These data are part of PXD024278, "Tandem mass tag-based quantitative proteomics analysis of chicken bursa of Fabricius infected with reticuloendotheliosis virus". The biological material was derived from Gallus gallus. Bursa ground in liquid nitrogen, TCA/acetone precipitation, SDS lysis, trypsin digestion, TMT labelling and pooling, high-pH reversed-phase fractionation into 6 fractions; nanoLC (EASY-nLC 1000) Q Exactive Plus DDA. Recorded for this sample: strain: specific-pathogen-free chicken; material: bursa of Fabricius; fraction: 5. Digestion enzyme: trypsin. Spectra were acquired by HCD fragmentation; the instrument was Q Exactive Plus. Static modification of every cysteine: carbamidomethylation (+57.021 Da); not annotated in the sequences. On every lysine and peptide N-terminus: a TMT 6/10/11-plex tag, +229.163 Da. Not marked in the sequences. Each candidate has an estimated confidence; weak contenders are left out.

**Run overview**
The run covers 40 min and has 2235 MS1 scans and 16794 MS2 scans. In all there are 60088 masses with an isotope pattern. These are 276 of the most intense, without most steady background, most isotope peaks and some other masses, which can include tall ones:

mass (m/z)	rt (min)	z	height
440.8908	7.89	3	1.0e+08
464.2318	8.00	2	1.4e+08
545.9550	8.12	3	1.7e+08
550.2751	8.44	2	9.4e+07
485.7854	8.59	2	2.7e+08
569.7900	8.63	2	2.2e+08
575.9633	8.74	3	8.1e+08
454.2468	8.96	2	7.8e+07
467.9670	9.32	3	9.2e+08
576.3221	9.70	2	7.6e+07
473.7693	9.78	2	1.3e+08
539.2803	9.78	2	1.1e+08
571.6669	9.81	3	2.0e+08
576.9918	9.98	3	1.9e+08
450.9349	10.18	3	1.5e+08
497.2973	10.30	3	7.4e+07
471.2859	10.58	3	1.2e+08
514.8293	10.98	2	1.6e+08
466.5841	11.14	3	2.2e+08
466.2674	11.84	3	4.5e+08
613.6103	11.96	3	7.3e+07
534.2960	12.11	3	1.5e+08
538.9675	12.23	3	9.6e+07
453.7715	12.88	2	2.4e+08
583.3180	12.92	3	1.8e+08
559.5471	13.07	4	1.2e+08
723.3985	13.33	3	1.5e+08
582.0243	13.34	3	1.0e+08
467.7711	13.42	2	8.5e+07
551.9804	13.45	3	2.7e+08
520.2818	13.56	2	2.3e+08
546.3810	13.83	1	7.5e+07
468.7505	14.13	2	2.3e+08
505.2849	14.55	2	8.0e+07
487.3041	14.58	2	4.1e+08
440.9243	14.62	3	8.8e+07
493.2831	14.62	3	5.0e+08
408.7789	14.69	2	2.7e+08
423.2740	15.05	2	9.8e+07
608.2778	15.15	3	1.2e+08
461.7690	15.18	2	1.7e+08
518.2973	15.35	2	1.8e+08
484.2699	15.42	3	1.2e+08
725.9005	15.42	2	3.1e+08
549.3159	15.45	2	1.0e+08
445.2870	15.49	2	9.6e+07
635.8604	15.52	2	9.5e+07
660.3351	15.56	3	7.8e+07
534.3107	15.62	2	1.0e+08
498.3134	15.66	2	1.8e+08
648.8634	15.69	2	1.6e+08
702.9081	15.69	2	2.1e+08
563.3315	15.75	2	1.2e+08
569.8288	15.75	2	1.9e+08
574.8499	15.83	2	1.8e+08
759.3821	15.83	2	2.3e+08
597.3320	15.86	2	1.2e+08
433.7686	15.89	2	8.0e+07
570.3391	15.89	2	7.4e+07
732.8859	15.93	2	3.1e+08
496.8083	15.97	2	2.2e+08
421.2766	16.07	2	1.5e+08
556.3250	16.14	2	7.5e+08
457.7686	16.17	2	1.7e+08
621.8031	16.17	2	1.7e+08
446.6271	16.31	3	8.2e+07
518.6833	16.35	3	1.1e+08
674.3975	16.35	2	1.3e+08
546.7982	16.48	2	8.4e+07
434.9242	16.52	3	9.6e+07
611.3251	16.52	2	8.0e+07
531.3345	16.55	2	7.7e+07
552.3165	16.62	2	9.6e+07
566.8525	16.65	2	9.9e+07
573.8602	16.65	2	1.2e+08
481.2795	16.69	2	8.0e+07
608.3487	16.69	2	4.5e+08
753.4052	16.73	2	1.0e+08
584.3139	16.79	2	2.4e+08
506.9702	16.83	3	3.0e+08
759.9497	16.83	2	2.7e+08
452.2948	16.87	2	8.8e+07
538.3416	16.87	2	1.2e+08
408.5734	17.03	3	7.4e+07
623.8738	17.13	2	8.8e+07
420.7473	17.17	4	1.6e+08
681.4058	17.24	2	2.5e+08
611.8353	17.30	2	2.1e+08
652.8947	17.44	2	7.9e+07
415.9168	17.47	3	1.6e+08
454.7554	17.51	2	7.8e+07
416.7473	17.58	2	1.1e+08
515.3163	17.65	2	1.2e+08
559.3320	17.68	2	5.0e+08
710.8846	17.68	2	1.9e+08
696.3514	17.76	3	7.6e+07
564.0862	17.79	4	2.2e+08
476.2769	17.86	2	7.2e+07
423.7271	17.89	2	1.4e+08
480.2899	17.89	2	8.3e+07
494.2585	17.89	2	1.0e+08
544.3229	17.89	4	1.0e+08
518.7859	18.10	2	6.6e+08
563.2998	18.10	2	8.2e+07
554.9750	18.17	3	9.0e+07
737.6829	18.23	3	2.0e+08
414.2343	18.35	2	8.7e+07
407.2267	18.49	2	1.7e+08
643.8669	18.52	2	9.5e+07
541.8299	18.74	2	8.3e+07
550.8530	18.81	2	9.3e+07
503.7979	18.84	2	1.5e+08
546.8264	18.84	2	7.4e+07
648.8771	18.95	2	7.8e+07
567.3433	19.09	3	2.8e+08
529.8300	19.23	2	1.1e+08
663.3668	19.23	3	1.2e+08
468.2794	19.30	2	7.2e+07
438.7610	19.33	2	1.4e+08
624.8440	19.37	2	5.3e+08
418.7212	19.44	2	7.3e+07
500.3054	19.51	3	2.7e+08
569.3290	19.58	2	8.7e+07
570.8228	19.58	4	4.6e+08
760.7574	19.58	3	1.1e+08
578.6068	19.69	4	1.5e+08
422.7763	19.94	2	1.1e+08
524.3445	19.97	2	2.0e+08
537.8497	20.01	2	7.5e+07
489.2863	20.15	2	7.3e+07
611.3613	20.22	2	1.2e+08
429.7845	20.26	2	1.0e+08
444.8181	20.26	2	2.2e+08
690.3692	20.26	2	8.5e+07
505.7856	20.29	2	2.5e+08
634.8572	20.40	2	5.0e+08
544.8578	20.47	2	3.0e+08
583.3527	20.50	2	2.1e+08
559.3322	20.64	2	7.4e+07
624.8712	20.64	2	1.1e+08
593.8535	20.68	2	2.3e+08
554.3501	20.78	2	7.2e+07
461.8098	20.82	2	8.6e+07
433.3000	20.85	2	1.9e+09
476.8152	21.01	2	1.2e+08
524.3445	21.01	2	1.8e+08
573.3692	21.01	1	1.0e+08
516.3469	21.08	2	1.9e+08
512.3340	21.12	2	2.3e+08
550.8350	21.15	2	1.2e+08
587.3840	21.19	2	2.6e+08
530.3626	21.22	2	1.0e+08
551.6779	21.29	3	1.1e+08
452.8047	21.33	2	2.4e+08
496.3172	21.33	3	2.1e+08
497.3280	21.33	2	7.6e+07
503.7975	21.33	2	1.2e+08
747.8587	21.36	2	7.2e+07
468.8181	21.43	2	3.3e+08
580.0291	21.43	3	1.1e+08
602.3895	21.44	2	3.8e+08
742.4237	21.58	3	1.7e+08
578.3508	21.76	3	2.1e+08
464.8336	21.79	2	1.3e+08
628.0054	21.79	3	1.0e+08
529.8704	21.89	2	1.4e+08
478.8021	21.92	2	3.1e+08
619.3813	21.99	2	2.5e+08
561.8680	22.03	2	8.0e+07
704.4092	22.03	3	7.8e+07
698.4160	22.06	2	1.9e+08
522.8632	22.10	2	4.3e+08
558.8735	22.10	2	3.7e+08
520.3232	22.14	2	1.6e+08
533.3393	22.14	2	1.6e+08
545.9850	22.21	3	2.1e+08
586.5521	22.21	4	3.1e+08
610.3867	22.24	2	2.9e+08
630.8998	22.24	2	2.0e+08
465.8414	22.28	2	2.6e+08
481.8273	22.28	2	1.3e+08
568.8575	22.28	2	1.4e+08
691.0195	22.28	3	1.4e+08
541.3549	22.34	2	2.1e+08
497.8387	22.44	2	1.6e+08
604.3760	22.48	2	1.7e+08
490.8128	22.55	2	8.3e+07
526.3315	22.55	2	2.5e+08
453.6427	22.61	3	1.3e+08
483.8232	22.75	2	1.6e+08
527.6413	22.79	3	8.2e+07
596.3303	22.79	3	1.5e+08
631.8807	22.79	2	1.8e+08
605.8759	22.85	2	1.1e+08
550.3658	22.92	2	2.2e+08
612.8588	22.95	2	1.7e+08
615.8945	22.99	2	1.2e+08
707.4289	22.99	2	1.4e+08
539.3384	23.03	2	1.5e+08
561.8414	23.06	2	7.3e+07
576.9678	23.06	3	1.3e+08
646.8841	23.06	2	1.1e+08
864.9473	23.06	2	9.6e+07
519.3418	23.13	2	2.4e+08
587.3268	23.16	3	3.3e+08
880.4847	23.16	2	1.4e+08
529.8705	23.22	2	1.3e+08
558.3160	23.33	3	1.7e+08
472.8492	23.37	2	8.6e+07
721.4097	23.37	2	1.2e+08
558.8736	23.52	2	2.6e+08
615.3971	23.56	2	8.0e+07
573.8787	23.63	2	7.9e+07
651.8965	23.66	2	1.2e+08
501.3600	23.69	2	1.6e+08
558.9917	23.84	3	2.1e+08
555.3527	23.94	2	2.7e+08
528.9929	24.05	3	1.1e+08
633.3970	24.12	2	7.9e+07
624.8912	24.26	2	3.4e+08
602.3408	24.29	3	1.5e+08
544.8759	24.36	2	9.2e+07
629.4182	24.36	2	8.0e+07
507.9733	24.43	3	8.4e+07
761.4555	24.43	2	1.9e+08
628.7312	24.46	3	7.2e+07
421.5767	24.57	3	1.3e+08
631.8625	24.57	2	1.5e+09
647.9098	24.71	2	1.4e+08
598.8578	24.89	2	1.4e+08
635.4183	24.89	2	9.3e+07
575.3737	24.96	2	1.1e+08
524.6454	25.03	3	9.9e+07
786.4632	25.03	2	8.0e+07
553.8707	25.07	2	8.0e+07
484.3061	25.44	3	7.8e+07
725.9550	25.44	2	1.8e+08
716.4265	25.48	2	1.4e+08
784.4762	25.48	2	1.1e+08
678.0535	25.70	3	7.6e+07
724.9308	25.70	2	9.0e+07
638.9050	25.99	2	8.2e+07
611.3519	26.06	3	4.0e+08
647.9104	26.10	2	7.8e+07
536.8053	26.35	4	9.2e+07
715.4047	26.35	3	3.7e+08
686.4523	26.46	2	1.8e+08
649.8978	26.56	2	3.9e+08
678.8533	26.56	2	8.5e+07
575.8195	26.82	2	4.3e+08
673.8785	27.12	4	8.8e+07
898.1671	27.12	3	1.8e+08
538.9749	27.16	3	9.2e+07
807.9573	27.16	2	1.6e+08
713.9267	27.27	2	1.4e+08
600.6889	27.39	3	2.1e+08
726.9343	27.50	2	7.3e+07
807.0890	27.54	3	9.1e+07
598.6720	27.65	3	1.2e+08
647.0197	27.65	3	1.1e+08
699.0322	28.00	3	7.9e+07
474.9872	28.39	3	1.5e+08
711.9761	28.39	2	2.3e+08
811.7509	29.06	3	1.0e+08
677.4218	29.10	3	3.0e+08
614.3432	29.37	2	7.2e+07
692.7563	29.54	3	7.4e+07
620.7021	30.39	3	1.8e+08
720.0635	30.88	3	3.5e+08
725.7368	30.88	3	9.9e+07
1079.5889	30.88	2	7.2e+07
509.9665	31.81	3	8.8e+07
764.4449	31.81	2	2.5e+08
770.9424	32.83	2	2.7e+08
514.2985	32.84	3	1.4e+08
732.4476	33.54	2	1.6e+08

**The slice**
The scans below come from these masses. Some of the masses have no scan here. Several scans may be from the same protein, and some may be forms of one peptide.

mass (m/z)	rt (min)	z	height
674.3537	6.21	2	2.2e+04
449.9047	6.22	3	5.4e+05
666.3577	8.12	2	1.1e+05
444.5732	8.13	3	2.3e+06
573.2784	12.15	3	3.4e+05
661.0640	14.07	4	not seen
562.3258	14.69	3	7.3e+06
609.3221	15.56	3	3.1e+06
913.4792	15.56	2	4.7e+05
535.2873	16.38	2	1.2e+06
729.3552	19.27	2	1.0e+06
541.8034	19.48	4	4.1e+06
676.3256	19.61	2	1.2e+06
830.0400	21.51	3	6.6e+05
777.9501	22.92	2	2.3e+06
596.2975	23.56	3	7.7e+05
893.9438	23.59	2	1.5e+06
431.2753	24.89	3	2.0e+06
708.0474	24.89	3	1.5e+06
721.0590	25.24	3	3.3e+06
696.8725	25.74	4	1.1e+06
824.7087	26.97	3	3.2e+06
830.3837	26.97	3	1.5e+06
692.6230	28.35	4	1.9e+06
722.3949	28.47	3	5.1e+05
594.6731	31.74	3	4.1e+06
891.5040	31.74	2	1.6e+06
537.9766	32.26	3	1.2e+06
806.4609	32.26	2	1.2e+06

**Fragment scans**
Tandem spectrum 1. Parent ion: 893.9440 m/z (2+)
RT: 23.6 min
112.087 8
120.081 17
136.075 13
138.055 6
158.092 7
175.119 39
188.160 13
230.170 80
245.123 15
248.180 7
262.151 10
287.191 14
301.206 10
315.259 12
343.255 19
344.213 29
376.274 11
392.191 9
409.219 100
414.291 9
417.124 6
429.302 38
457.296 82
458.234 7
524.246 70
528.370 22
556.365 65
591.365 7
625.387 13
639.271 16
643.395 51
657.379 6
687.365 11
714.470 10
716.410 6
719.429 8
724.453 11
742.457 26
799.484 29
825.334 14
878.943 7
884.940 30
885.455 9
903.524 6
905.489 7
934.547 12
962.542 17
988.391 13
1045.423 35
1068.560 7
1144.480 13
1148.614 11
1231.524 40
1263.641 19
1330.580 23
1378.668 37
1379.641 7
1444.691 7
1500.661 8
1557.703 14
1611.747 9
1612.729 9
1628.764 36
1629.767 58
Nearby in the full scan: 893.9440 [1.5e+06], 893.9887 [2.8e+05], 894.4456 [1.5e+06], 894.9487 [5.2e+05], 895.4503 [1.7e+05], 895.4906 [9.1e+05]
Top hit: GGLVSVGYGEDDFSR (secure)
Source protein: SAP30 binding protein (SAP30BP, A0A8V1AFG1)
Assignments: imm(R-NH3) = 112.087, imm(F) = 120.081, imm(Y) = 136.075, y1-NH3 = 158.092, y1 = 175.119, intact tag = 230.170, y2-NH3 = 245.123, y2 = 262.151, b1 = 287.191, b2 = 344.213, y3-NH3 = 392.191, y3 = 409.219, GEDD internal = 417.124, a3 = 429.302, b3 = 457.296, y4 = 524.246, a4 = 528.370, b4 = 556.365, b5-H2O = 625.387, y5 = 639.271, b5 = 643.395, a6 = 714.470, b6-H2O = 724.453, b6 = 742.457, b7 = 799.484, y7 = 825.334, precursor-H2O++ = 884.940, b8 = 962.542, y8 = 988.391, y9 = 1045.423, y10 = 1144.480, b10 = 1148.614, y11 = 1231.524, b11 = 1263.641, y12 = 1330.580, b12 = 1378.668

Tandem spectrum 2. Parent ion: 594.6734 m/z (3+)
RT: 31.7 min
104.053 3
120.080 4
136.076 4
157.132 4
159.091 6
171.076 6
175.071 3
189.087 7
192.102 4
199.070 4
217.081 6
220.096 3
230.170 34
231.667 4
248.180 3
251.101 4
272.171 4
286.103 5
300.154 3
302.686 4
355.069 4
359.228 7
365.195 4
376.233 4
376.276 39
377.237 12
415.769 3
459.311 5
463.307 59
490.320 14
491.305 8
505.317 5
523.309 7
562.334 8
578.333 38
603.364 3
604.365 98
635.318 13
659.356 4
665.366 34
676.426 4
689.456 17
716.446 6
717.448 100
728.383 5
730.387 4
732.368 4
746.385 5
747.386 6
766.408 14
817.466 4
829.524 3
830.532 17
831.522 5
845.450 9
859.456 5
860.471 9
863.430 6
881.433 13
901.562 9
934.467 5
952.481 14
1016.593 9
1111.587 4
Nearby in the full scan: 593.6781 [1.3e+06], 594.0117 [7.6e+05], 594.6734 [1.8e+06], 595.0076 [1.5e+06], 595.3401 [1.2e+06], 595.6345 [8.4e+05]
Top hit: FINLLADTSDSK (secure)
Source protein: Integrator complex subunit 1 (INTS1, A0A8V0Z496)
Assignments: imm(F) = 120.080, TS-H2O internal = 171.076, TS internal = 189.087, DT-H2O internal = 199.070, DT internal = 217.081, intact tag = 230.170, LAD internal = 300.154, y1 = 376.276, b1 = 377.237, y2 = 463.307, b2 = 490.320, y3 = 578.333, b3 = 604.365, y4 = 665.366, a4 = 689.456, b4 = 717.448, y5 = 766.408, b5 = 830.532, y6-H2O = 863.430, y6 = 881.433, b6 = 901.562, y7-H2O = 934.467, y7 = 952.481, b7 = 1016.593

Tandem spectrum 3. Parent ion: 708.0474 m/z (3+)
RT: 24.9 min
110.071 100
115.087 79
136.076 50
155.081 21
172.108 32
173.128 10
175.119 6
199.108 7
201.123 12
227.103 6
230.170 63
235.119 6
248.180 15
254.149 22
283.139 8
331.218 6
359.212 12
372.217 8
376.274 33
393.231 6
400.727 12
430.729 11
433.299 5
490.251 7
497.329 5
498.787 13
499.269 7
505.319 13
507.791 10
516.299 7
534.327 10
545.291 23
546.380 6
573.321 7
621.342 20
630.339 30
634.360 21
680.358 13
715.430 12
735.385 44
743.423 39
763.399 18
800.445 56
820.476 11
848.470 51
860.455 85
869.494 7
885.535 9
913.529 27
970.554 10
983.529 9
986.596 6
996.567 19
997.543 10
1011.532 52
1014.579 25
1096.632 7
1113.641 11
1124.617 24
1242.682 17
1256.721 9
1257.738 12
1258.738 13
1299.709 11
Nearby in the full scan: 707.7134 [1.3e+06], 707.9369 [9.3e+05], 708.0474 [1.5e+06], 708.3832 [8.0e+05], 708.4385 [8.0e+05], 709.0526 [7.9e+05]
Top hit: YLDNIYLHPEEEK isolated at M+1 (secure)
Source protein: UBX domain-containing protein 6 (UBXN6, A0A8V1AAH8)
Assignments: imm(H) = 110.071, imm(Y) = 136.076, PE-CO internal = 199.108, PE internal = 227.103, intact tag = 230.170, HP internal = 235.119, y1 = 376.274, b1 = 393.231, y5++ = 430.729, y6-H2O++ = 490.251, y2 = 505.319, b3 = 621.342, y3 = 634.360, b4 = 735.385, y4 = 763.399, a5 = 820.476, b5 = 848.470, y5 = 860.455, b6 = 1011.532, b7 = 1124.617

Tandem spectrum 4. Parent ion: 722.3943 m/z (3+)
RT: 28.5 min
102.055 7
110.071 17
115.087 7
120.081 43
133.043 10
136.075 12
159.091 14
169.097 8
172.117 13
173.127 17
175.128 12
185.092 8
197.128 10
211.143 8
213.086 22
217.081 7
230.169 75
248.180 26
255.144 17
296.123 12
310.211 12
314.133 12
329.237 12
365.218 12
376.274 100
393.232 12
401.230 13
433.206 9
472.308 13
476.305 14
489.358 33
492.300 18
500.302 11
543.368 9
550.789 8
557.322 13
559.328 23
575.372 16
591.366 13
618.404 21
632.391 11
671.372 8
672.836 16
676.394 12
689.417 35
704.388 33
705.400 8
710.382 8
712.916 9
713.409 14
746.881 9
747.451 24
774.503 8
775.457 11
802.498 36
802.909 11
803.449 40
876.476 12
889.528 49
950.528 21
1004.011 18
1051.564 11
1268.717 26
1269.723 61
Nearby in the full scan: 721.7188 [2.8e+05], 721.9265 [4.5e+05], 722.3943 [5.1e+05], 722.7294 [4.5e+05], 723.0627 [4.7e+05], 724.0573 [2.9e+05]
Top hit: VFVGGLSPDTSEEQ(deam)IK (secure)
Source protein: Heterogeneous nuclear ribonucleoprotein D-like (HNRNPDL, Q5ZI72)
Assignments: imm(E) = 102.055, imm(F) = 120.081, intact tag = 230.169, PDT-H2O internal = 296.123, PDT internal = 314.133, b1 = 329.237, y4-H2O++ = 365.218, y1 = 376.274, b2 = 476.305, y2 = 489.358, b3 = 575.372, y3 = 618.404, b4 = 632.391, b5 = 689.417, y4 = 747.451, a6 = 774.503, b6 = 802.498, y5 = 876.476, b7 = 889.528

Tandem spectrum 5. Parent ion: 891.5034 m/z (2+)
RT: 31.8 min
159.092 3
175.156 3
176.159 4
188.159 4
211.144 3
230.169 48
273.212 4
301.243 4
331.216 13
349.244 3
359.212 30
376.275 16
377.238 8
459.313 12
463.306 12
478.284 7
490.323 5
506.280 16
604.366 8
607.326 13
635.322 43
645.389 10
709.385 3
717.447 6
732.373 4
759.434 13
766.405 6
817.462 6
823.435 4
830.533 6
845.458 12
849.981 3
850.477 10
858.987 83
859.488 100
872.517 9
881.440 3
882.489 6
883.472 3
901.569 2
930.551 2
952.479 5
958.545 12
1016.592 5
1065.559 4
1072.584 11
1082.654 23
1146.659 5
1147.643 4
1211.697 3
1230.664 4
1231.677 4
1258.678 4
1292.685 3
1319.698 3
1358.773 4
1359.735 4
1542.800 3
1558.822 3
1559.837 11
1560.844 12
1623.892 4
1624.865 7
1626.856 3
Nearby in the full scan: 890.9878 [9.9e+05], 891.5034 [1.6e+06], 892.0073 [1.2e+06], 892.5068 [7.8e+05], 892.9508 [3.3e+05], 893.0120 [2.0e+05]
The same neutral mass as scan 2, at another charge and at about the same time. The peaks in common include scan 2's b5, b6, b7, y1, y2, y5, y6 and y7.
Top hit: FINLLADTSDSK (probable)
Source protein: Integrator complex subunit 1 (INTS1, A0A8V0Z496)
Assignments: intact tag = 230.169, a1 = 349.244, y1 = 376.275, b1 = 377.238, y2 = 463.306, b2 = 490.323, b3 = 604.366, b4 = 717.447, y5 = 766.405, b5 = 830.533, y6 = 881.440, precursor-H2O++ = 882.489, b6 = 901.569, y7 = 952.479, b7 = 1016.592, y8 = 1065.559, y10 = 1292.685, b10 = 1319.698
Apparently also in the isolation window: EFEPLLNWM(ox)K/2 at m/z 890.99, with b2 = 506.280, b3 = 635.322, y3 = 709.385, b4 = 732.373, y4 = 823.435, b5 = 845.458, b6 = 958.545, b7 = 1072.584

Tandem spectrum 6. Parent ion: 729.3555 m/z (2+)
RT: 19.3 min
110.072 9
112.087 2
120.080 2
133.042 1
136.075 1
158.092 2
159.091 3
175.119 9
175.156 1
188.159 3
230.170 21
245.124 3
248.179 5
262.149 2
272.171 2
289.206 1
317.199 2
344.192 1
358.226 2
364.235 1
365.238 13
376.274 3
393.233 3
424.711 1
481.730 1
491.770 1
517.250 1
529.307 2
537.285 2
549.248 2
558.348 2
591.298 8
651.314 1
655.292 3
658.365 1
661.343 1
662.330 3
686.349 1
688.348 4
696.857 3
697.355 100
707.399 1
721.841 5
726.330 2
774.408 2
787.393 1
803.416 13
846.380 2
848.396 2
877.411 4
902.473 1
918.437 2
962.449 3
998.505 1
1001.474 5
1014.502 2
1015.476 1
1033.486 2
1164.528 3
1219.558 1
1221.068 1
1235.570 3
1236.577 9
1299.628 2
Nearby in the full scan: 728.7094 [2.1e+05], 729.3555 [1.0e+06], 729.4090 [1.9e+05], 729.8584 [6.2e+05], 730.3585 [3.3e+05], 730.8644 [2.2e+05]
Top hit: YM(ox)DAWNAVSR (secure)
Source protein: Mitochondrial import inner membrane translocase subunit (TIMM13, R4GGQ4)
Assignments: imm(R-NH3) = 112.087, imm(Y) = 136.075, y1-NH3 = 158.092, imm(W) = 159.091, y1 = 175.119, intact tag = 230.170, y2-NH3 = 245.124, y2 = 262.149, y3-NH3 = 344.192, a1 = 365.238, b1 = 393.233, b3-CH4SO = 591.298, b3 = 655.292, b4-CH4SO = 662.330, precursor-CH4SO++ = 697.355, b4 = 726.330, y7 = 803.416, y8 = 918.437, b6-CH4SO = 962.449, y9-CH4SO = 1001.474, b7-CH4SO = 1033.486

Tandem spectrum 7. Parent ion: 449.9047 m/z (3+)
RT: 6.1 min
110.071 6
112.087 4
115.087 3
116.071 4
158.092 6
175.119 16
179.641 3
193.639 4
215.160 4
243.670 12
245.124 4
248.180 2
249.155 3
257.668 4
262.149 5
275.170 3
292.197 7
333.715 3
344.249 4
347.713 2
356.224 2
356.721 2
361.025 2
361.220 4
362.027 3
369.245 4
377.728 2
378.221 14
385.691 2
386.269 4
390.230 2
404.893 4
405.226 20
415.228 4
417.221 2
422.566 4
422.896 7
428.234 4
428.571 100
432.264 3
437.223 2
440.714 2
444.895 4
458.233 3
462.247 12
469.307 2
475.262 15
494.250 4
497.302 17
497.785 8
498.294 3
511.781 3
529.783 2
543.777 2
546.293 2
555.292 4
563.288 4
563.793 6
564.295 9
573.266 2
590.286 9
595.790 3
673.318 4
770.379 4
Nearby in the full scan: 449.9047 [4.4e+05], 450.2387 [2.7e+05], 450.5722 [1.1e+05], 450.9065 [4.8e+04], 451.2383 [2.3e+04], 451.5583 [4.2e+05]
Top hit: RQPM(ox)DNVSR (secure)
Source protein: Integrator complex subunit 1 (INTS1, A0A8V0Z496)
Assignments: imm(R-NH3) = 112.087, y1-NH3 = 158.092, y1 = 175.119, b1++ = 193.639, y2-NH3 = 245.124, b2-NH3++ = 249.155, b2++ = 257.668, y2 = 262.149, y3 = 361.220, b1 = 386.269, precursor-CH4SO+++ = 428.571, b5++ = 437.223, y4-NH3 = 458.233, y4 = 475.262, b6++ = 494.250, b2-NH3 = 497.302, b7++ = 543.777, y5-NH3 = 573.266, y5 = 590.286, y7-CH4SO = 770.379

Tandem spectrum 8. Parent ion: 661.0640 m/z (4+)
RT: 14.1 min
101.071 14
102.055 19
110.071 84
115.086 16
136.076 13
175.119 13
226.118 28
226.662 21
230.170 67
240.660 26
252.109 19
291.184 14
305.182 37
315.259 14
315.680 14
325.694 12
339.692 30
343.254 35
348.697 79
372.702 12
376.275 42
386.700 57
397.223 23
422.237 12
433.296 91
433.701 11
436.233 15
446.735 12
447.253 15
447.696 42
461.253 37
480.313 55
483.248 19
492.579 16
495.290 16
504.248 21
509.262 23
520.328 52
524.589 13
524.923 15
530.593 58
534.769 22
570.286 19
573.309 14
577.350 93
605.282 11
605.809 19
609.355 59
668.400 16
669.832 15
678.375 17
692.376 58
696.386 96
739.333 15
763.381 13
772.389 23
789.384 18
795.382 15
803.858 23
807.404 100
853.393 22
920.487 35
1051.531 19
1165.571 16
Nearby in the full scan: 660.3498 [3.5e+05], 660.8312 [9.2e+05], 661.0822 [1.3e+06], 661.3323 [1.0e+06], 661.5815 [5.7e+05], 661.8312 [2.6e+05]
Top hit: HAGYNVVEM(ox)NASDDRSPETFR isolated at M+1 (probable)
Source protein: Chromosome transmission fidelity protein 18 homolog (CHTF18, A0A8V0Z6W8)
Assignments: imm(E) = 102.055, imm(H) = 110.071, imm(Y) = 136.076, y1 = 175.119, intact tag = 230.170, b5++ = 386.700, b6++ = 436.233, y7++ = 446.735, b3 = 495.290, y8++ = 504.248, y10++ = 605.282, b5 = 772.389

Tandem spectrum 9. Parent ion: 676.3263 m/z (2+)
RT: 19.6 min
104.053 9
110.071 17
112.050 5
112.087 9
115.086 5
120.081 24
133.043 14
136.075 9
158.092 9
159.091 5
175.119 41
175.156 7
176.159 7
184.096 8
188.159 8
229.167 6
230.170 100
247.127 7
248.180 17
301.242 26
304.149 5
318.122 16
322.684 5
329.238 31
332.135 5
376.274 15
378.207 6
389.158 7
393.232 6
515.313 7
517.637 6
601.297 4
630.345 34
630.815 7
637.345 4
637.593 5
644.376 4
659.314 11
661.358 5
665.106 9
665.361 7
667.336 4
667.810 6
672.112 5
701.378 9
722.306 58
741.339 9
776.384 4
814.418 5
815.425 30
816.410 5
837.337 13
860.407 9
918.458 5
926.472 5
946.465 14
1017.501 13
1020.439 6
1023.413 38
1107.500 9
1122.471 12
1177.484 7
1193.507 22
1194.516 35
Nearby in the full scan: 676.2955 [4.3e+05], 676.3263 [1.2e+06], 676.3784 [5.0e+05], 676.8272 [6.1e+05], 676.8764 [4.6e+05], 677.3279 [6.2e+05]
Top hit: VWDANMACR (secure)
Source protein: Integrator complex subunit 1 (INTS1, A0A8V0Z496)
Assignments: imm(M) = 104.053, imm(R-NH3) = 112.087, imm(C(cam)) = 133.043, y1-NH3 = 158.092, imm(W) = 159.091, y1 = 175.119, intact tag = 230.170, a1 = 301.242, y2-NH3 = 318.122, b1 = 329.238, y3-NH3 = 389.158, b2 = 515.313, b3 = 630.345, precursor-NH3++ = 667.810, b4 = 701.378, y6 = 722.306, b5 = 815.425, y7 = 837.337, b6 = 946.465, b7 = 1017.501, y8 = 1023.413

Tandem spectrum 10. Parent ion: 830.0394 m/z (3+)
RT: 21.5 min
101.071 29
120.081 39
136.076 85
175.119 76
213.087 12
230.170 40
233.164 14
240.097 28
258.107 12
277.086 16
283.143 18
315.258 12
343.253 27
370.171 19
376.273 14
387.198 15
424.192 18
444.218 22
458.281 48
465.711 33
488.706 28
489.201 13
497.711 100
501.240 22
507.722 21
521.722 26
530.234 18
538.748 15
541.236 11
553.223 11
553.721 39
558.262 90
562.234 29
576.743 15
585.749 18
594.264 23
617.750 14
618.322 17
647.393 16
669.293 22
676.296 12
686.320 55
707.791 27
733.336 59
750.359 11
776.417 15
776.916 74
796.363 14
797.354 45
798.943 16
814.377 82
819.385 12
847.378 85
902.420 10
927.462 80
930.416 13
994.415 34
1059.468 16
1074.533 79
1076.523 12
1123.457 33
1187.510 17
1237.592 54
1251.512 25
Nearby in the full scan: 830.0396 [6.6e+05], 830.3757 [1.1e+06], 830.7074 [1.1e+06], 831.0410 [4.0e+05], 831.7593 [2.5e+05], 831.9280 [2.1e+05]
Top hit: IDCDNM(ox)EQYFIQQGGGPDR (secure)
Source protein: ATP-dependent RNA helicase DDX1 (DDX1, Q90WU3)
Assignments: imm(Q) = 101.071, imm(F) = 120.081, imm(Y) = 136.076, y1 = 175.119, PD internal = 213.087, intact tag = 230.170, EQ-H2O internal = 240.097, EQ internal = 258.107, M(ox)E internal = 277.086, a1 = 315.258, b1 = 343.253, y3-NH3 = 370.171, y3 = 387.198, y4 = 444.218, b2 = 458.281, y5 = 501.240, y6-NH3 = 541.236, y6 = 558.262, y7-NH3 = 669.293, y7 = 686.320, b4 = 733.336, y8-H2O = 796.363, y8-NH3 = 797.354, y8 = 814.377, a5 = 819.385, b5 = 847.378, y9 = 927.462, b6-CH4SO = 930.416, b6 = 994.415, y10 = 1074.533, b7 = 1123.457, b8-CH4SO = 1187.510, y11 = 1237.592, b8 = 1251.512

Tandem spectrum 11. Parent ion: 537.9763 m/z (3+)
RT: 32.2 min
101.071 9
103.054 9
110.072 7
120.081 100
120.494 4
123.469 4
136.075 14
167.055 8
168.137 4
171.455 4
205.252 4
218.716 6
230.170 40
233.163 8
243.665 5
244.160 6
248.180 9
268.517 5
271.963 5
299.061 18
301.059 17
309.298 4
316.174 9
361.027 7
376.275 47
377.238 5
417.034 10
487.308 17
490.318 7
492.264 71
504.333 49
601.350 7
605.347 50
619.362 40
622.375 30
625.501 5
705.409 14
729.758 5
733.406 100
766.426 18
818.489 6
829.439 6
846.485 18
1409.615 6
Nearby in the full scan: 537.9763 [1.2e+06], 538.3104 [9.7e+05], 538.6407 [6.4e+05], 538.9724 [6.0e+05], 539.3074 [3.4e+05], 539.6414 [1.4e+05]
Top hit: FDLQLFDQK (secure)
Source protein: Intersectin 2 (ITSN2, A0A8V0XZ61)
Assignments: imm(Q) = 101.071, imm(F) = 120.081, intact tag = 230.170, y1 = 376.275, b1 = 377.238, y2-NH3 = 487.308, b2 = 492.264, y2 = 504.333, y3-H2O = 601.350, b3 = 605.347, y3 = 619.362, a4 = 705.409, b4 = 733.406, y4 = 766.426, a5 = 818.489, b5 = 846.485

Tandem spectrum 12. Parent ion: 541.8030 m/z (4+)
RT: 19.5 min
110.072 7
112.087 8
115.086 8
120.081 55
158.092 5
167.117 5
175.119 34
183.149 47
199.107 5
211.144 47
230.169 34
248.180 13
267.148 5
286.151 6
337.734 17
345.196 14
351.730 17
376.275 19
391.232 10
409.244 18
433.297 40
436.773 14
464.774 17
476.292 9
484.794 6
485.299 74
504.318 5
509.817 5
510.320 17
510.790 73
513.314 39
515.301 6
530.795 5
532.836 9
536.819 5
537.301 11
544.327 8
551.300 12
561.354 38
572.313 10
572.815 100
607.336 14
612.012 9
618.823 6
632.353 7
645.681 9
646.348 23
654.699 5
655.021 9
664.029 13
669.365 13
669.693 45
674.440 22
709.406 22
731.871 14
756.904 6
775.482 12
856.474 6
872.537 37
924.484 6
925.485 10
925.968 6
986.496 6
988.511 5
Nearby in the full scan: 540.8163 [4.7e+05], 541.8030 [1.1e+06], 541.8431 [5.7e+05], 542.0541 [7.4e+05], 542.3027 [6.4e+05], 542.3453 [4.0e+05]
Top hit: DKPETDFFGRPIQR (secure)
Source protein: Chromosome transmission fidelity protein 18 homolog (CHTF18, A0A8V0Z6W8)
Assignments: imm(R-NH3) = 112.087, imm(F) = 120.081, y1-NH3 = 158.092, y1 = 175.119, PI-CO internal = 183.149, PI internal = 211.144, intact tag = 230.169, y2-NH3 = 286.151, b1 = 345.196, b2++ = 351.730, b4++ = 464.774, y8++ = 510.790, y4 = 513.314, b5++ = 515.301, precursor-H2O++++ = 537.301, b10+++ = 551.300, b6++ = 572.815, y13+++ = 607.336, y10++ = 618.823, b7++ = 646.348, b13+++ = 664.029, y6-NH3 = 709.406, y12++ = 731.871, y7-NH3 = 856.474

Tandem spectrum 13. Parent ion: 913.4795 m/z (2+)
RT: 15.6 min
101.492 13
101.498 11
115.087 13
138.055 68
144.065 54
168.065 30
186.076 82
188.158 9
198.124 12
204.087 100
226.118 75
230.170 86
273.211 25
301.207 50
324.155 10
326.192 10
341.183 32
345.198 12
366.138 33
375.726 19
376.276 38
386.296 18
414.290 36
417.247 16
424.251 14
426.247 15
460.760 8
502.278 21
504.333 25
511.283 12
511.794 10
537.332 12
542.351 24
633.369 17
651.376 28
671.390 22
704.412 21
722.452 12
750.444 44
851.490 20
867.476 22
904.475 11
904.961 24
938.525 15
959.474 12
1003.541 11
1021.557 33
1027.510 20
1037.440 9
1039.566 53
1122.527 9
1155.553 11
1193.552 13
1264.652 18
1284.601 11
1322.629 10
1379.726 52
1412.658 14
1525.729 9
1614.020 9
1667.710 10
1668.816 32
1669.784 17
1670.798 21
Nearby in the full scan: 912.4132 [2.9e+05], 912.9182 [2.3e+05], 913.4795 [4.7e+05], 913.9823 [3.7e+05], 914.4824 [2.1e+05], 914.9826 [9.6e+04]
Top hit: AIQEQCYAEQK (secure)
Source protein: Lanosterol 14-alpha demethylase (CYP51, Q0KKP5)
Assignments: intact tag = 230.170, a1 = 273.211, b1 = 301.207, y1 = 376.276, a2 = 386.296, b2 = 414.290, y2 = 504.333, b3 = 542.351, y3 = 633.369, b4 = 671.390, y4 = 704.412, y5 = 867.476, precursor-H2O++ = 904.475, precursor-NH3++ = 904.961, b6 = 959.474, y6 = 1027.510, b7 = 1122.527, y7 = 1155.553, y8 = 1284.601, b9 = 1322.629, y9 = 1412.658, y10 = 1525.729

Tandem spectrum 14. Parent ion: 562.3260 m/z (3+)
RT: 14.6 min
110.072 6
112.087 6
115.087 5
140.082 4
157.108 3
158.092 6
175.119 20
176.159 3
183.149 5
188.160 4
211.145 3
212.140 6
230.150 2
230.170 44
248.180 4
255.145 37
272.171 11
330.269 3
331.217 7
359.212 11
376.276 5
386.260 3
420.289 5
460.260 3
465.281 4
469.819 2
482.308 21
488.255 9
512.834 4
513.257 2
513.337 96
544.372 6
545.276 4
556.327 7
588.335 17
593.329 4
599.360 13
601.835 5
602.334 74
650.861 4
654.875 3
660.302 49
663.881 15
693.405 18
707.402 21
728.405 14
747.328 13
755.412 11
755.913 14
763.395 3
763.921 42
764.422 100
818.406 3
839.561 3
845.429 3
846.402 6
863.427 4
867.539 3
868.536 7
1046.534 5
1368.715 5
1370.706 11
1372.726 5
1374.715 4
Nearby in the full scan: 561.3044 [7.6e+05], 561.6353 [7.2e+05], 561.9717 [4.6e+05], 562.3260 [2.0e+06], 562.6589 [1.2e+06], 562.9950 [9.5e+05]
Top hit: EEGDSVKPLPR (secure)
Source protein: Uncharacterized protein (RCJMB04_13d5, Q5ZK50)
Assignments: imm(R-NH3) = 112.087, y1-H2O = 157.108, y1-NH3 = 158.092, y1 = 175.119, PL-CO internal = 183.149, PL internal = 211.145, intact tag = 230.170, y2-NH3 = 255.145, y2 = 272.171, a1 = 331.217, b1 = 359.212, y5++ = 420.289, a2 = 460.260, y4-NH3 = 465.281, y6++ = 469.819, y4 = 482.308, b2 = 488.255, y7++ = 513.337, b3 = 545.276, precursor-H2O+++ = 556.327, b7-H2O++ = 593.329, y9++ = 599.360, b7++ = 602.334, b8++ = 650.861, y10-H2O++ = 654.875, b4 = 660.302, y10++ = 663.881, b9++ = 707.402, b5 = 747.328, a6 = 818.406, y5 = 839.561, b6 = 846.402

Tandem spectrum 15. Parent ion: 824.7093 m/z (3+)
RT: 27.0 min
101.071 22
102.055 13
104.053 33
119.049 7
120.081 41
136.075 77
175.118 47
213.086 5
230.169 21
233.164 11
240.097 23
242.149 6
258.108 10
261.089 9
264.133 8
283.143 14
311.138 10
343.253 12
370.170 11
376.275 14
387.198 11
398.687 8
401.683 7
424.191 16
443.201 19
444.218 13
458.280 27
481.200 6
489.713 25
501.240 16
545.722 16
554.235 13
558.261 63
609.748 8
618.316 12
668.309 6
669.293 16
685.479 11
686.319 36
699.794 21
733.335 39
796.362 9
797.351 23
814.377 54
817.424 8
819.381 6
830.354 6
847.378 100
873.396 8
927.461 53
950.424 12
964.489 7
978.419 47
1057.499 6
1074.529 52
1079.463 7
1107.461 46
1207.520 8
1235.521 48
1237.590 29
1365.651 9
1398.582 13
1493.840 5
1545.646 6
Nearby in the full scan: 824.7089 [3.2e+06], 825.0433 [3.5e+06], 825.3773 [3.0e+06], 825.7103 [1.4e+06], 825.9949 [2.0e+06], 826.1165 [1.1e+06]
Compared with scan 10, the neutral mass is about 15.99 Da lighter. The peaks in common include scan 10's y4, y5, y6, y7, y8, y9, y10 and y11. Shifted by that mass: scan 10's b6 to 978.419, b7 to 1107.461, b8 to 1235.521.
Top hit: IDCDNMEQYFIQQGGGPDR (secure)
Source protein: ATP-dependent RNA helicase DDX1 (DDX1, Q90WU3)
Assignments: imm(Q) = 101.071, imm(E) = 102.055, imm(M) = 104.053, imm(F) = 120.081, imm(Y) = 136.075, y1 = 175.118, PD internal = 213.086, intact tag = 230.169, EQ-H2O internal = 240.097, IQ internal = 242.149, EQ internal = 258.108, ME internal = 261.089, YF-CO internal = 283.143, YF internal = 311.138, b1 = 343.253, y3-NH3 = 370.170, y3 = 387.198, y8-H2O++ = 398.687, y4 = 444.218, b2 = 458.280, y5 = 501.240, y6 = 558.261, b3 = 618.316, y7-H2O = 668.309, y7-NH3 = 669.293, y7 = 686.319, b4 = 733.335, y8-H2O = 796.362, y8-NH3 = 797.351, y8 = 814.377, a5 = 819.381, b5-NH3 = 830.354, b5 = 847.378, y9 = 927.461, a6 = 950.424, b6 = 978.419, y10-NH3 = 1057.499, y10 = 1074.529, a7 = 1079.463, b7 = 1107.461, a8 = 1207.520, b8 = 1235.521, y11 = 1237.590, y12 = 1365.651, b9 = 1398.582, b10 = 1545.646

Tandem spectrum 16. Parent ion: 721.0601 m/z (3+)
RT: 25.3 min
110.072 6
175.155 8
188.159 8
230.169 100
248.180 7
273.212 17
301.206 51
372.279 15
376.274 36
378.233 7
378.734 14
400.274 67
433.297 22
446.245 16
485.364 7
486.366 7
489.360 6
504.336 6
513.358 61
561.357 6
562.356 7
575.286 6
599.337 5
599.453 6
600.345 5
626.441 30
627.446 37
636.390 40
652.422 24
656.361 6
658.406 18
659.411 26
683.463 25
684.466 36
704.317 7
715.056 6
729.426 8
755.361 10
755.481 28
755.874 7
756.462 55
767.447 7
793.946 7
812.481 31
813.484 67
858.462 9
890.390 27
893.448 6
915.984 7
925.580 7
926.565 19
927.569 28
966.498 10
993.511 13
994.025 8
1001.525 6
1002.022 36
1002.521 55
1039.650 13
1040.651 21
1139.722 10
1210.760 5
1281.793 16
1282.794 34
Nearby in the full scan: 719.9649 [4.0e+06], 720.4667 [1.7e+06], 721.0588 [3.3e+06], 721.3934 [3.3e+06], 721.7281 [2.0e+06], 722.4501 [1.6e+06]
Top hit: TDEEADFKDYLK (secure)
Source protein: Intersectin 2 (ITSN2, A0A8V0XZ61)
Assignments: intact tag = 230.169, y1 = 376.274, b2 = 446.245, y2 = 489.360, b3 = 575.286, y6++ = 636.390, y3 = 652.422, b4 = 704.317, precursor-H2O+++ = 715.056, y8++ = 729.426, y4 = 767.447, y9++ = 793.946, y10++ = 858.462, b6 = 890.390, b11++ = 893.448, y11++ = 915.984

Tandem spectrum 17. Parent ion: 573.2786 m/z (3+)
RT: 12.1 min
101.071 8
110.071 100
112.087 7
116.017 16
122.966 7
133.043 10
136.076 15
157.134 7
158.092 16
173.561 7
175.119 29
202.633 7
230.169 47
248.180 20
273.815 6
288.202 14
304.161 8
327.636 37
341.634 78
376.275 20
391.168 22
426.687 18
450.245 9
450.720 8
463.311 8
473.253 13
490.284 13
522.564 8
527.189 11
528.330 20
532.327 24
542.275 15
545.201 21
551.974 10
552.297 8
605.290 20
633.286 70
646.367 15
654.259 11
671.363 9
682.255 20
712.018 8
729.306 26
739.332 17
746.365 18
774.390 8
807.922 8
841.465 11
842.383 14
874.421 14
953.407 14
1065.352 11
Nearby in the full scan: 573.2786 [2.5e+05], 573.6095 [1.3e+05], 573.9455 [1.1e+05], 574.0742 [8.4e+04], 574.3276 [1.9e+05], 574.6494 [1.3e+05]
Top hit: no reliable match

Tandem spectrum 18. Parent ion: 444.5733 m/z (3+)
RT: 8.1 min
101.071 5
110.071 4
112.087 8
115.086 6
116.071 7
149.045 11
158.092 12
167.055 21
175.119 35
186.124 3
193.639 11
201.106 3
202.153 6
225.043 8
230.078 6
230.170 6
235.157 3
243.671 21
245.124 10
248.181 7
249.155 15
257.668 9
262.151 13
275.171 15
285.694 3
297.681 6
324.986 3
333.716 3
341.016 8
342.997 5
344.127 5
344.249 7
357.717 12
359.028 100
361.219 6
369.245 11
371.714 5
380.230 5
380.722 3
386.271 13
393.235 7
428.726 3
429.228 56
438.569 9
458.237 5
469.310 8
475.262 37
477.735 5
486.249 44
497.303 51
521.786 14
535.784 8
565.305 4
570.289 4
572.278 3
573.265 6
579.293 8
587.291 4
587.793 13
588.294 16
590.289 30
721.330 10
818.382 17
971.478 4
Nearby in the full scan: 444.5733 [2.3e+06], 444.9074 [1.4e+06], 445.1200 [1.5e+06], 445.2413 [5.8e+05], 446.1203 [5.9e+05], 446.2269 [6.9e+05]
Relative to scan 7, this peptide measures about 15.99 Da lighter. Shared peaks include that scan's b1, b1++, b2++, y1, y2, y3, y4 and y5. Moved by the same mass, divided by the ion's charge: that scan's b5++ to 429.228, b6++ to 486.249, b7++ to 535.784.
Top hit: RQPMDNVSR (secure)
Source protein: Integrator complex subunit 1 (INTS1, A0A8V0Z496)
Assignments: imm(Q) = 101.071, imm(R-NH3) = 112.087, y1-NH3 = 158.092, y1 = 175.119, b1++ = 193.639, DN internal = 230.078, intact tag = 230.170, y2-NH3 = 245.124, b2-NH3++ = 249.155, b2++ = 257.668, y2 = 262.151, b3-NH3++ = 297.681, PMD internal = 344.127, y3 = 361.219, b4++ = 371.714, b1 = 386.271, b5++ = 429.228, precursor-H2O+++ = 438.569, y4-NH3 = 458.237, y4 = 475.262, b6-NH3++ = 477.735, b6++ = 486.249, b2-NH3 = 497.303, b7++ = 535.784, b8-H2O++ = 570.289, y5-H2O = 572.278, y5-NH3 = 573.265, y5 = 590.289, y6 = 721.330, y7 = 818.382

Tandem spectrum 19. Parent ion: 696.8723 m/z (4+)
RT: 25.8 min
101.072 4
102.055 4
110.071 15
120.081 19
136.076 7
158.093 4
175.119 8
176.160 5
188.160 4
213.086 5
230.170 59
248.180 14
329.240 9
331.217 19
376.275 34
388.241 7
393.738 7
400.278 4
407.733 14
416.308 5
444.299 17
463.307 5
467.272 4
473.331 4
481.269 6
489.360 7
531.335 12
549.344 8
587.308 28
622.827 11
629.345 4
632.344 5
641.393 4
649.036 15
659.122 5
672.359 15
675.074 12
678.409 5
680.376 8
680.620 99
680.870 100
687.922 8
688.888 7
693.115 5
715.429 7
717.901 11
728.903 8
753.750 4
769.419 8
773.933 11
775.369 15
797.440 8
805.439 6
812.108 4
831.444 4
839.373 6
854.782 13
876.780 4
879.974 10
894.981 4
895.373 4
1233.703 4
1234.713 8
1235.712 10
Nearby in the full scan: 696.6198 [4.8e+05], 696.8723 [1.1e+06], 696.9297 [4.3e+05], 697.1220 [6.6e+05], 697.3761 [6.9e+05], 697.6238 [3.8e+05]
Top hit: AVREEFPDAVIMKPSEM(ox)FGR isolated at M+1 (probable)
Source protein: NADH dehydrogenase [ubiquinone] 1 alpha subcomplex subunit 9, mitochondrial (NDUFA9, A0A8V0ZX57)
Assignments: imm(E) = 102.055, imm(F) = 120.081, y1-NH3 = 158.093, y1 = 175.119, intact tag = 230.170, b2 = 400.278, b5++ = 407.733, b6++ = 481.269, b8++ = 587.308, b9++ = 622.827, b13+++ = 649.036, b10++ = 672.359, precursor-CH4SO++++ = 680.620, precursor-CH4SO++++ iso1 = 680.870, b11++ = 728.903, y7-CH4SO = 775.369, b5-NH3 = 797.440, y7 = 839.373

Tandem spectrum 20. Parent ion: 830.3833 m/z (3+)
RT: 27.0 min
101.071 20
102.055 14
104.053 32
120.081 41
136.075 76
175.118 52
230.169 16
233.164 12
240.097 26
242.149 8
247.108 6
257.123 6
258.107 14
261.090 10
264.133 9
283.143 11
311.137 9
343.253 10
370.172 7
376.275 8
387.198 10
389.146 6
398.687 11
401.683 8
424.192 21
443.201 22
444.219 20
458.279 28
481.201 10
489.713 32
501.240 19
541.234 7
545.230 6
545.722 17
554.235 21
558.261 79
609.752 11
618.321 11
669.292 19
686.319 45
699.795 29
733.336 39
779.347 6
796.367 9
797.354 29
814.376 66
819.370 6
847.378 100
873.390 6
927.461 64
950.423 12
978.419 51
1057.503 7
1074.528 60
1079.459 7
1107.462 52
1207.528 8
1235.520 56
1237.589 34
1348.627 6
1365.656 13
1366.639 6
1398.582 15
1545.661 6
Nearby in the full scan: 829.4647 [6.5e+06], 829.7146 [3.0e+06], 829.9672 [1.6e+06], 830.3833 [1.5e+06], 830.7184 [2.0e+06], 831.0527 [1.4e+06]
Top hit: IDCDNM(ox)EQYFIQQGGGPDR isolated at M+1 (probable)
Source protein: ATP-dependent RNA helicase DDX1 (DDX1, Q90WU3)
Assignments: imm(Q) = 101.071, imm(E) = 102.055, imm(M) = 104.053, imm(F) = 120.081, imm(Y) = 136.075, y1 = 175.118, intact tag = 230.169, EQ-H2O internal = 240.097, IQ internal = 242.149, QQ internal = 257.123, EQ internal = 258.107, YF-CO internal = 283.143, YF internal = 311.137, b1 = 343.253, y3-NH3 = 370.172, y3 = 387.198, y8-H2O++ = 398.687, y4 = 444.219, b2 = 458.279, y5 = 501.240, y6-NH3 = 541.234, y6 = 558.261, y7-NH3 = 669.292, y7 = 686.319, b4 = 733.336, y8-H2O = 796.367, y8-NH3 = 797.354, y8 = 814.376, b5 = 847.378, y9 = 927.461, y10-NH3 = 1057.503, y10 = 1074.528, y11 = 1237.589, y12-NH3 = 1348.627, y12 = 1365.656

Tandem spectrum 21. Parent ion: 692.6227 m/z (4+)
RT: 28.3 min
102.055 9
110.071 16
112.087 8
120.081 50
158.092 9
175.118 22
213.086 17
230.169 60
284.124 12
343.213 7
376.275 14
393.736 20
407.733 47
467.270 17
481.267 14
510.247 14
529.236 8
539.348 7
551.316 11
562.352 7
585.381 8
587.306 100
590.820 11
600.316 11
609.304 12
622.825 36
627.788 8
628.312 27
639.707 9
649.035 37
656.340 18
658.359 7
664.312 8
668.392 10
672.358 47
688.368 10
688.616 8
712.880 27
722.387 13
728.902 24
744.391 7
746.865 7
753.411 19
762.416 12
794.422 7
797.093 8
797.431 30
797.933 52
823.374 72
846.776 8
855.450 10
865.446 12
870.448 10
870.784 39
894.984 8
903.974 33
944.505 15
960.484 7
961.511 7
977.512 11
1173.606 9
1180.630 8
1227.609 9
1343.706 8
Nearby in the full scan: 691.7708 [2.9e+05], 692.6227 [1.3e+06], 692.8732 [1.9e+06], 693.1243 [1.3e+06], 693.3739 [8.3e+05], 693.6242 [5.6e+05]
Top hit: AVREEFPDAVIMKPSEMFGR (secure)
Source protein: NADH dehydrogenase [ubiquinone] 1 alpha subcomplex subunit 9, mitochondrial (NDUFA9, A0A8V0ZX57)
Assignments: imm(E) = 102.055, imm(R-NH3) = 112.087, imm(F) = 120.081, y1-NH3 = 158.092, y1 = 175.118, PD internal = 213.086, intact tag = 230.169, PDA internal = 284.124, b4++ = 343.213, b5++ = 407.733, b6++ = 481.267, y4 = 510.247, b3-NH3 = 539.348, b8++ = 587.306, y8++ = 590.820, b9++ = 622.825, b13+++ = 649.035, y9++ = 656.340, b4-NH3 = 668.392, b10++ = 672.358, precursor-NH3++++ = 688.368, precursor-NH3++++ iso1 = 688.616, y10++ = 712.880, b11++ = 728.902, b16+++ = 753.411, y11++ = 762.416, b12++ = 794.422, b17+++ = 797.093, b5-NH3 = 797.431, y12++ = 797.933, y7 = 823.374, y13++ = 855.450, y14++ = 903.974, b6-NH3 = 944.505, y15++ = 977.512, b8 = 1173.606, y8 = 1180.630, b9-NH3 = 1227.609, b10 = 1343.706

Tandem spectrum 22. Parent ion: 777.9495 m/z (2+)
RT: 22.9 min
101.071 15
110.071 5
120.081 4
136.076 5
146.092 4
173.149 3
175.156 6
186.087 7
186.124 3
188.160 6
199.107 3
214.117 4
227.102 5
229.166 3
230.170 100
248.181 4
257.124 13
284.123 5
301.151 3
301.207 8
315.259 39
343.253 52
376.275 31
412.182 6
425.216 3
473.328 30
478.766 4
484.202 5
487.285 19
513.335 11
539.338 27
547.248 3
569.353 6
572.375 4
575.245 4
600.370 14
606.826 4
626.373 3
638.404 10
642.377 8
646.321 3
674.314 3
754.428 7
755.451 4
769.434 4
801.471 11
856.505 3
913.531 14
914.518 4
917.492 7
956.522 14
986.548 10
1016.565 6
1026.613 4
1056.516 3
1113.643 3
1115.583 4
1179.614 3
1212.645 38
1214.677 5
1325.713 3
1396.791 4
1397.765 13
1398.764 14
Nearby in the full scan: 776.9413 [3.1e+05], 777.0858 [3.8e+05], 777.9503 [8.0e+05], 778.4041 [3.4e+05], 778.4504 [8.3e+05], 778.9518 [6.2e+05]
Top hit: LPEGQYVYK (secure)
Source protein: Chromosome transmission fidelity protein 18 homolog (CHTF18, A0A8V0Z6W8)
Assignments: imm(Q) = 101.071, imm(Y) = 136.076, intact tag = 230.170, PEG internal = 284.123, a1 = 315.259, b1 = 343.253, y1 = 376.275, PEGQ internal = 412.182, y2 = 539.338, b3 = 569.353, PEGQY internal = 575.245, y8++ = 606.826, b4 = 626.373, y3 = 638.404, PEGQYV internal = 674.314, b5 = 754.428, precursor-NH3++ = 769.434, y4 = 801.471, b6 = 917.492, y6 = 986.548, b7 = 1016.565, y7 = 1115.583, b8 = 1179.614, y8 = 1212.645

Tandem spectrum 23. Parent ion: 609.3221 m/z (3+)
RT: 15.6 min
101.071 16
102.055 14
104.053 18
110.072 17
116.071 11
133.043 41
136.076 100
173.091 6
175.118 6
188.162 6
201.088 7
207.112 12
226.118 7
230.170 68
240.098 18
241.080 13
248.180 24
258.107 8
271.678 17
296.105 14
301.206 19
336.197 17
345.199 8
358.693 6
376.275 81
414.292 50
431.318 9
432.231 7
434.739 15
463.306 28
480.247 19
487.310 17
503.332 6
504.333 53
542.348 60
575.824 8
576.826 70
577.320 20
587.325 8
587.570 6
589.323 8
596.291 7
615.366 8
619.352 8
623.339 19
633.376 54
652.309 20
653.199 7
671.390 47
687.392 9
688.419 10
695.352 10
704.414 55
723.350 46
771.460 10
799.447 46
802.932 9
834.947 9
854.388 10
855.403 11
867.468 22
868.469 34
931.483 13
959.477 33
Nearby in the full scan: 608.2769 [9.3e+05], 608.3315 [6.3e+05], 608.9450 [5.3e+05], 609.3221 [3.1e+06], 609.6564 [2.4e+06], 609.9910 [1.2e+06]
The same neutral mass as scan 13, in a different charge state and at about the same time. Recurring here: scan 13's b3, b4, b6, y1, y2, y3, y4 and y5.
Top hit: AIQEQCYAEQK (secure)
Source protein: Lanosterol 14-alpha demethylase (CYP51, Q0KKP5)
Assignments: imm(Q) = 101.071, imm(E) = 102.055, imm(C(cam)) = 133.043, imm(Y) = 136.076, AE-CO internal = 173.091, AE internal = 201.088, intact tag = 230.170, QE-H2O internal = 240.098, QE internal = 258.107, b1 = 301.206, y1 = 376.275, b2 = 414.292, y2-NH3 = 487.310, y2 = 504.333, b3 = 542.348, y3-H2O = 615.366, y3 = 633.376, b4 = 671.390, y4-NH3 = 687.392, y4 = 704.414, b5 = 799.447, y5 = 867.468, a6 = 931.483, b6 = 959.477
Apparently also in the isolation window: DSYGAMADCCSK/3 at m/z 608.28, with b2 = 432.231, y2 = 463.306, y3 = 623.339, b4 = 652.309, b5 = 723.350, b6 = 854.388

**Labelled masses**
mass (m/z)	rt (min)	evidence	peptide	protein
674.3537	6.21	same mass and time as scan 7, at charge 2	RQPM(ox)DNVSR	INTS1
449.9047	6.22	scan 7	RQPM(ox)DNVSR	INTS1
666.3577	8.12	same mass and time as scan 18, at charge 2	RQPMDNVSR	INTS1
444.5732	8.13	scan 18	RQPMDNVSR	INTS1
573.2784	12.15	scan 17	not assigned	-
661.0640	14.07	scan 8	HAGYNVVEM(ox)NASDDRSPETFR isolated at M+1	CHTF18
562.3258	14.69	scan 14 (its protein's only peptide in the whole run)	EEGDSVKPLPR	Uncharacterized protein (Q5ZK50) (rests on one peptide)
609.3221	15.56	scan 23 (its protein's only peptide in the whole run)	AIQEQCYAEQK	CYP51 (rests on one peptide)
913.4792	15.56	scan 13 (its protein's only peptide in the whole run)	AIQEQCYAEQK	CYP51 (rests on one peptide)
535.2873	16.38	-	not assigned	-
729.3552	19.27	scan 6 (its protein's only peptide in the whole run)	YM(ox)DAWNAVSR	TIMM13 (rests on one peptide)
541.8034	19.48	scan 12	DKPETDFFGRPIQR	CHTF18
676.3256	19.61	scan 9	VWDANMACR	INTS1
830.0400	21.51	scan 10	IDCDNM(ox)EQYFIQQGGGPDR	DDX1
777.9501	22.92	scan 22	LPEGQYVYK	CHTF18
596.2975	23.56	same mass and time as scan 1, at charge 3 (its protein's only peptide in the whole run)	GGLVSVGYGEDDFSR	SAP30BP (rests on one peptide)
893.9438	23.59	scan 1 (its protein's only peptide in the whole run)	GGLVSVGYGEDDFSR	SAP30BP (rests on one peptide)
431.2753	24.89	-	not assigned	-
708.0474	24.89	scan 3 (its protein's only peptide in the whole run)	YLDNIYLHPEEEK isolated at M+1	UBXN6 (rests on one peptide)
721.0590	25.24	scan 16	TDEEADFKDYLK	ITSN2
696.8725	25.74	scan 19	AVREEFPDAVIMKPSEM(ox)FGR isolated at M+1	NDUFA9
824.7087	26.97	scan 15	IDCDNMEQYFIQQGGGPDR	DDX1
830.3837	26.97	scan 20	IDCDNM(ox)EQYFIQQGGGPDR isolated at M+1	DDX1
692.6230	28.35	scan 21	AVREEFPDAVIMKPSEMFGR	NDUFA9
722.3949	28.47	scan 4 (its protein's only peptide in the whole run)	VFVGGLSPDTSEEQ(deam)IK	HNRNPDL (rests on one peptide)
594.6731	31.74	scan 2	FINLLADTSDSK	INTS1
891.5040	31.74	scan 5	FINLLADTSDSK	INTS1
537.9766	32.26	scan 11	FDLQLFDQK	ITSN2
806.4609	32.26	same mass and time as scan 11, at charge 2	FDLQLFDQK	ITSN2

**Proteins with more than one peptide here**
- Scans 2, 5, 7, 9 and 18: 3 peptides of Integrator complex subunit 1 (INTS1, A0A8V0Z496). These scans cover residues 340-348, 1839-1850 and 1856-1864 of its 2187 residues.
- Scans 8, 12 and 22: 3 peptides of Chromosome transmission fidelity protein 18 homolog (CHTF18, A0A8V0Z6W8). These scans cover residues 374-394, 791-799 and 925-938 of its 990 residues.
- Scans 11 and 16: 2 peptides of Intersectin 2 (ITSN2, A0A8V0XZ61). These scans cover residues 1367-1378 and 1733-1741 of its 1744 residues.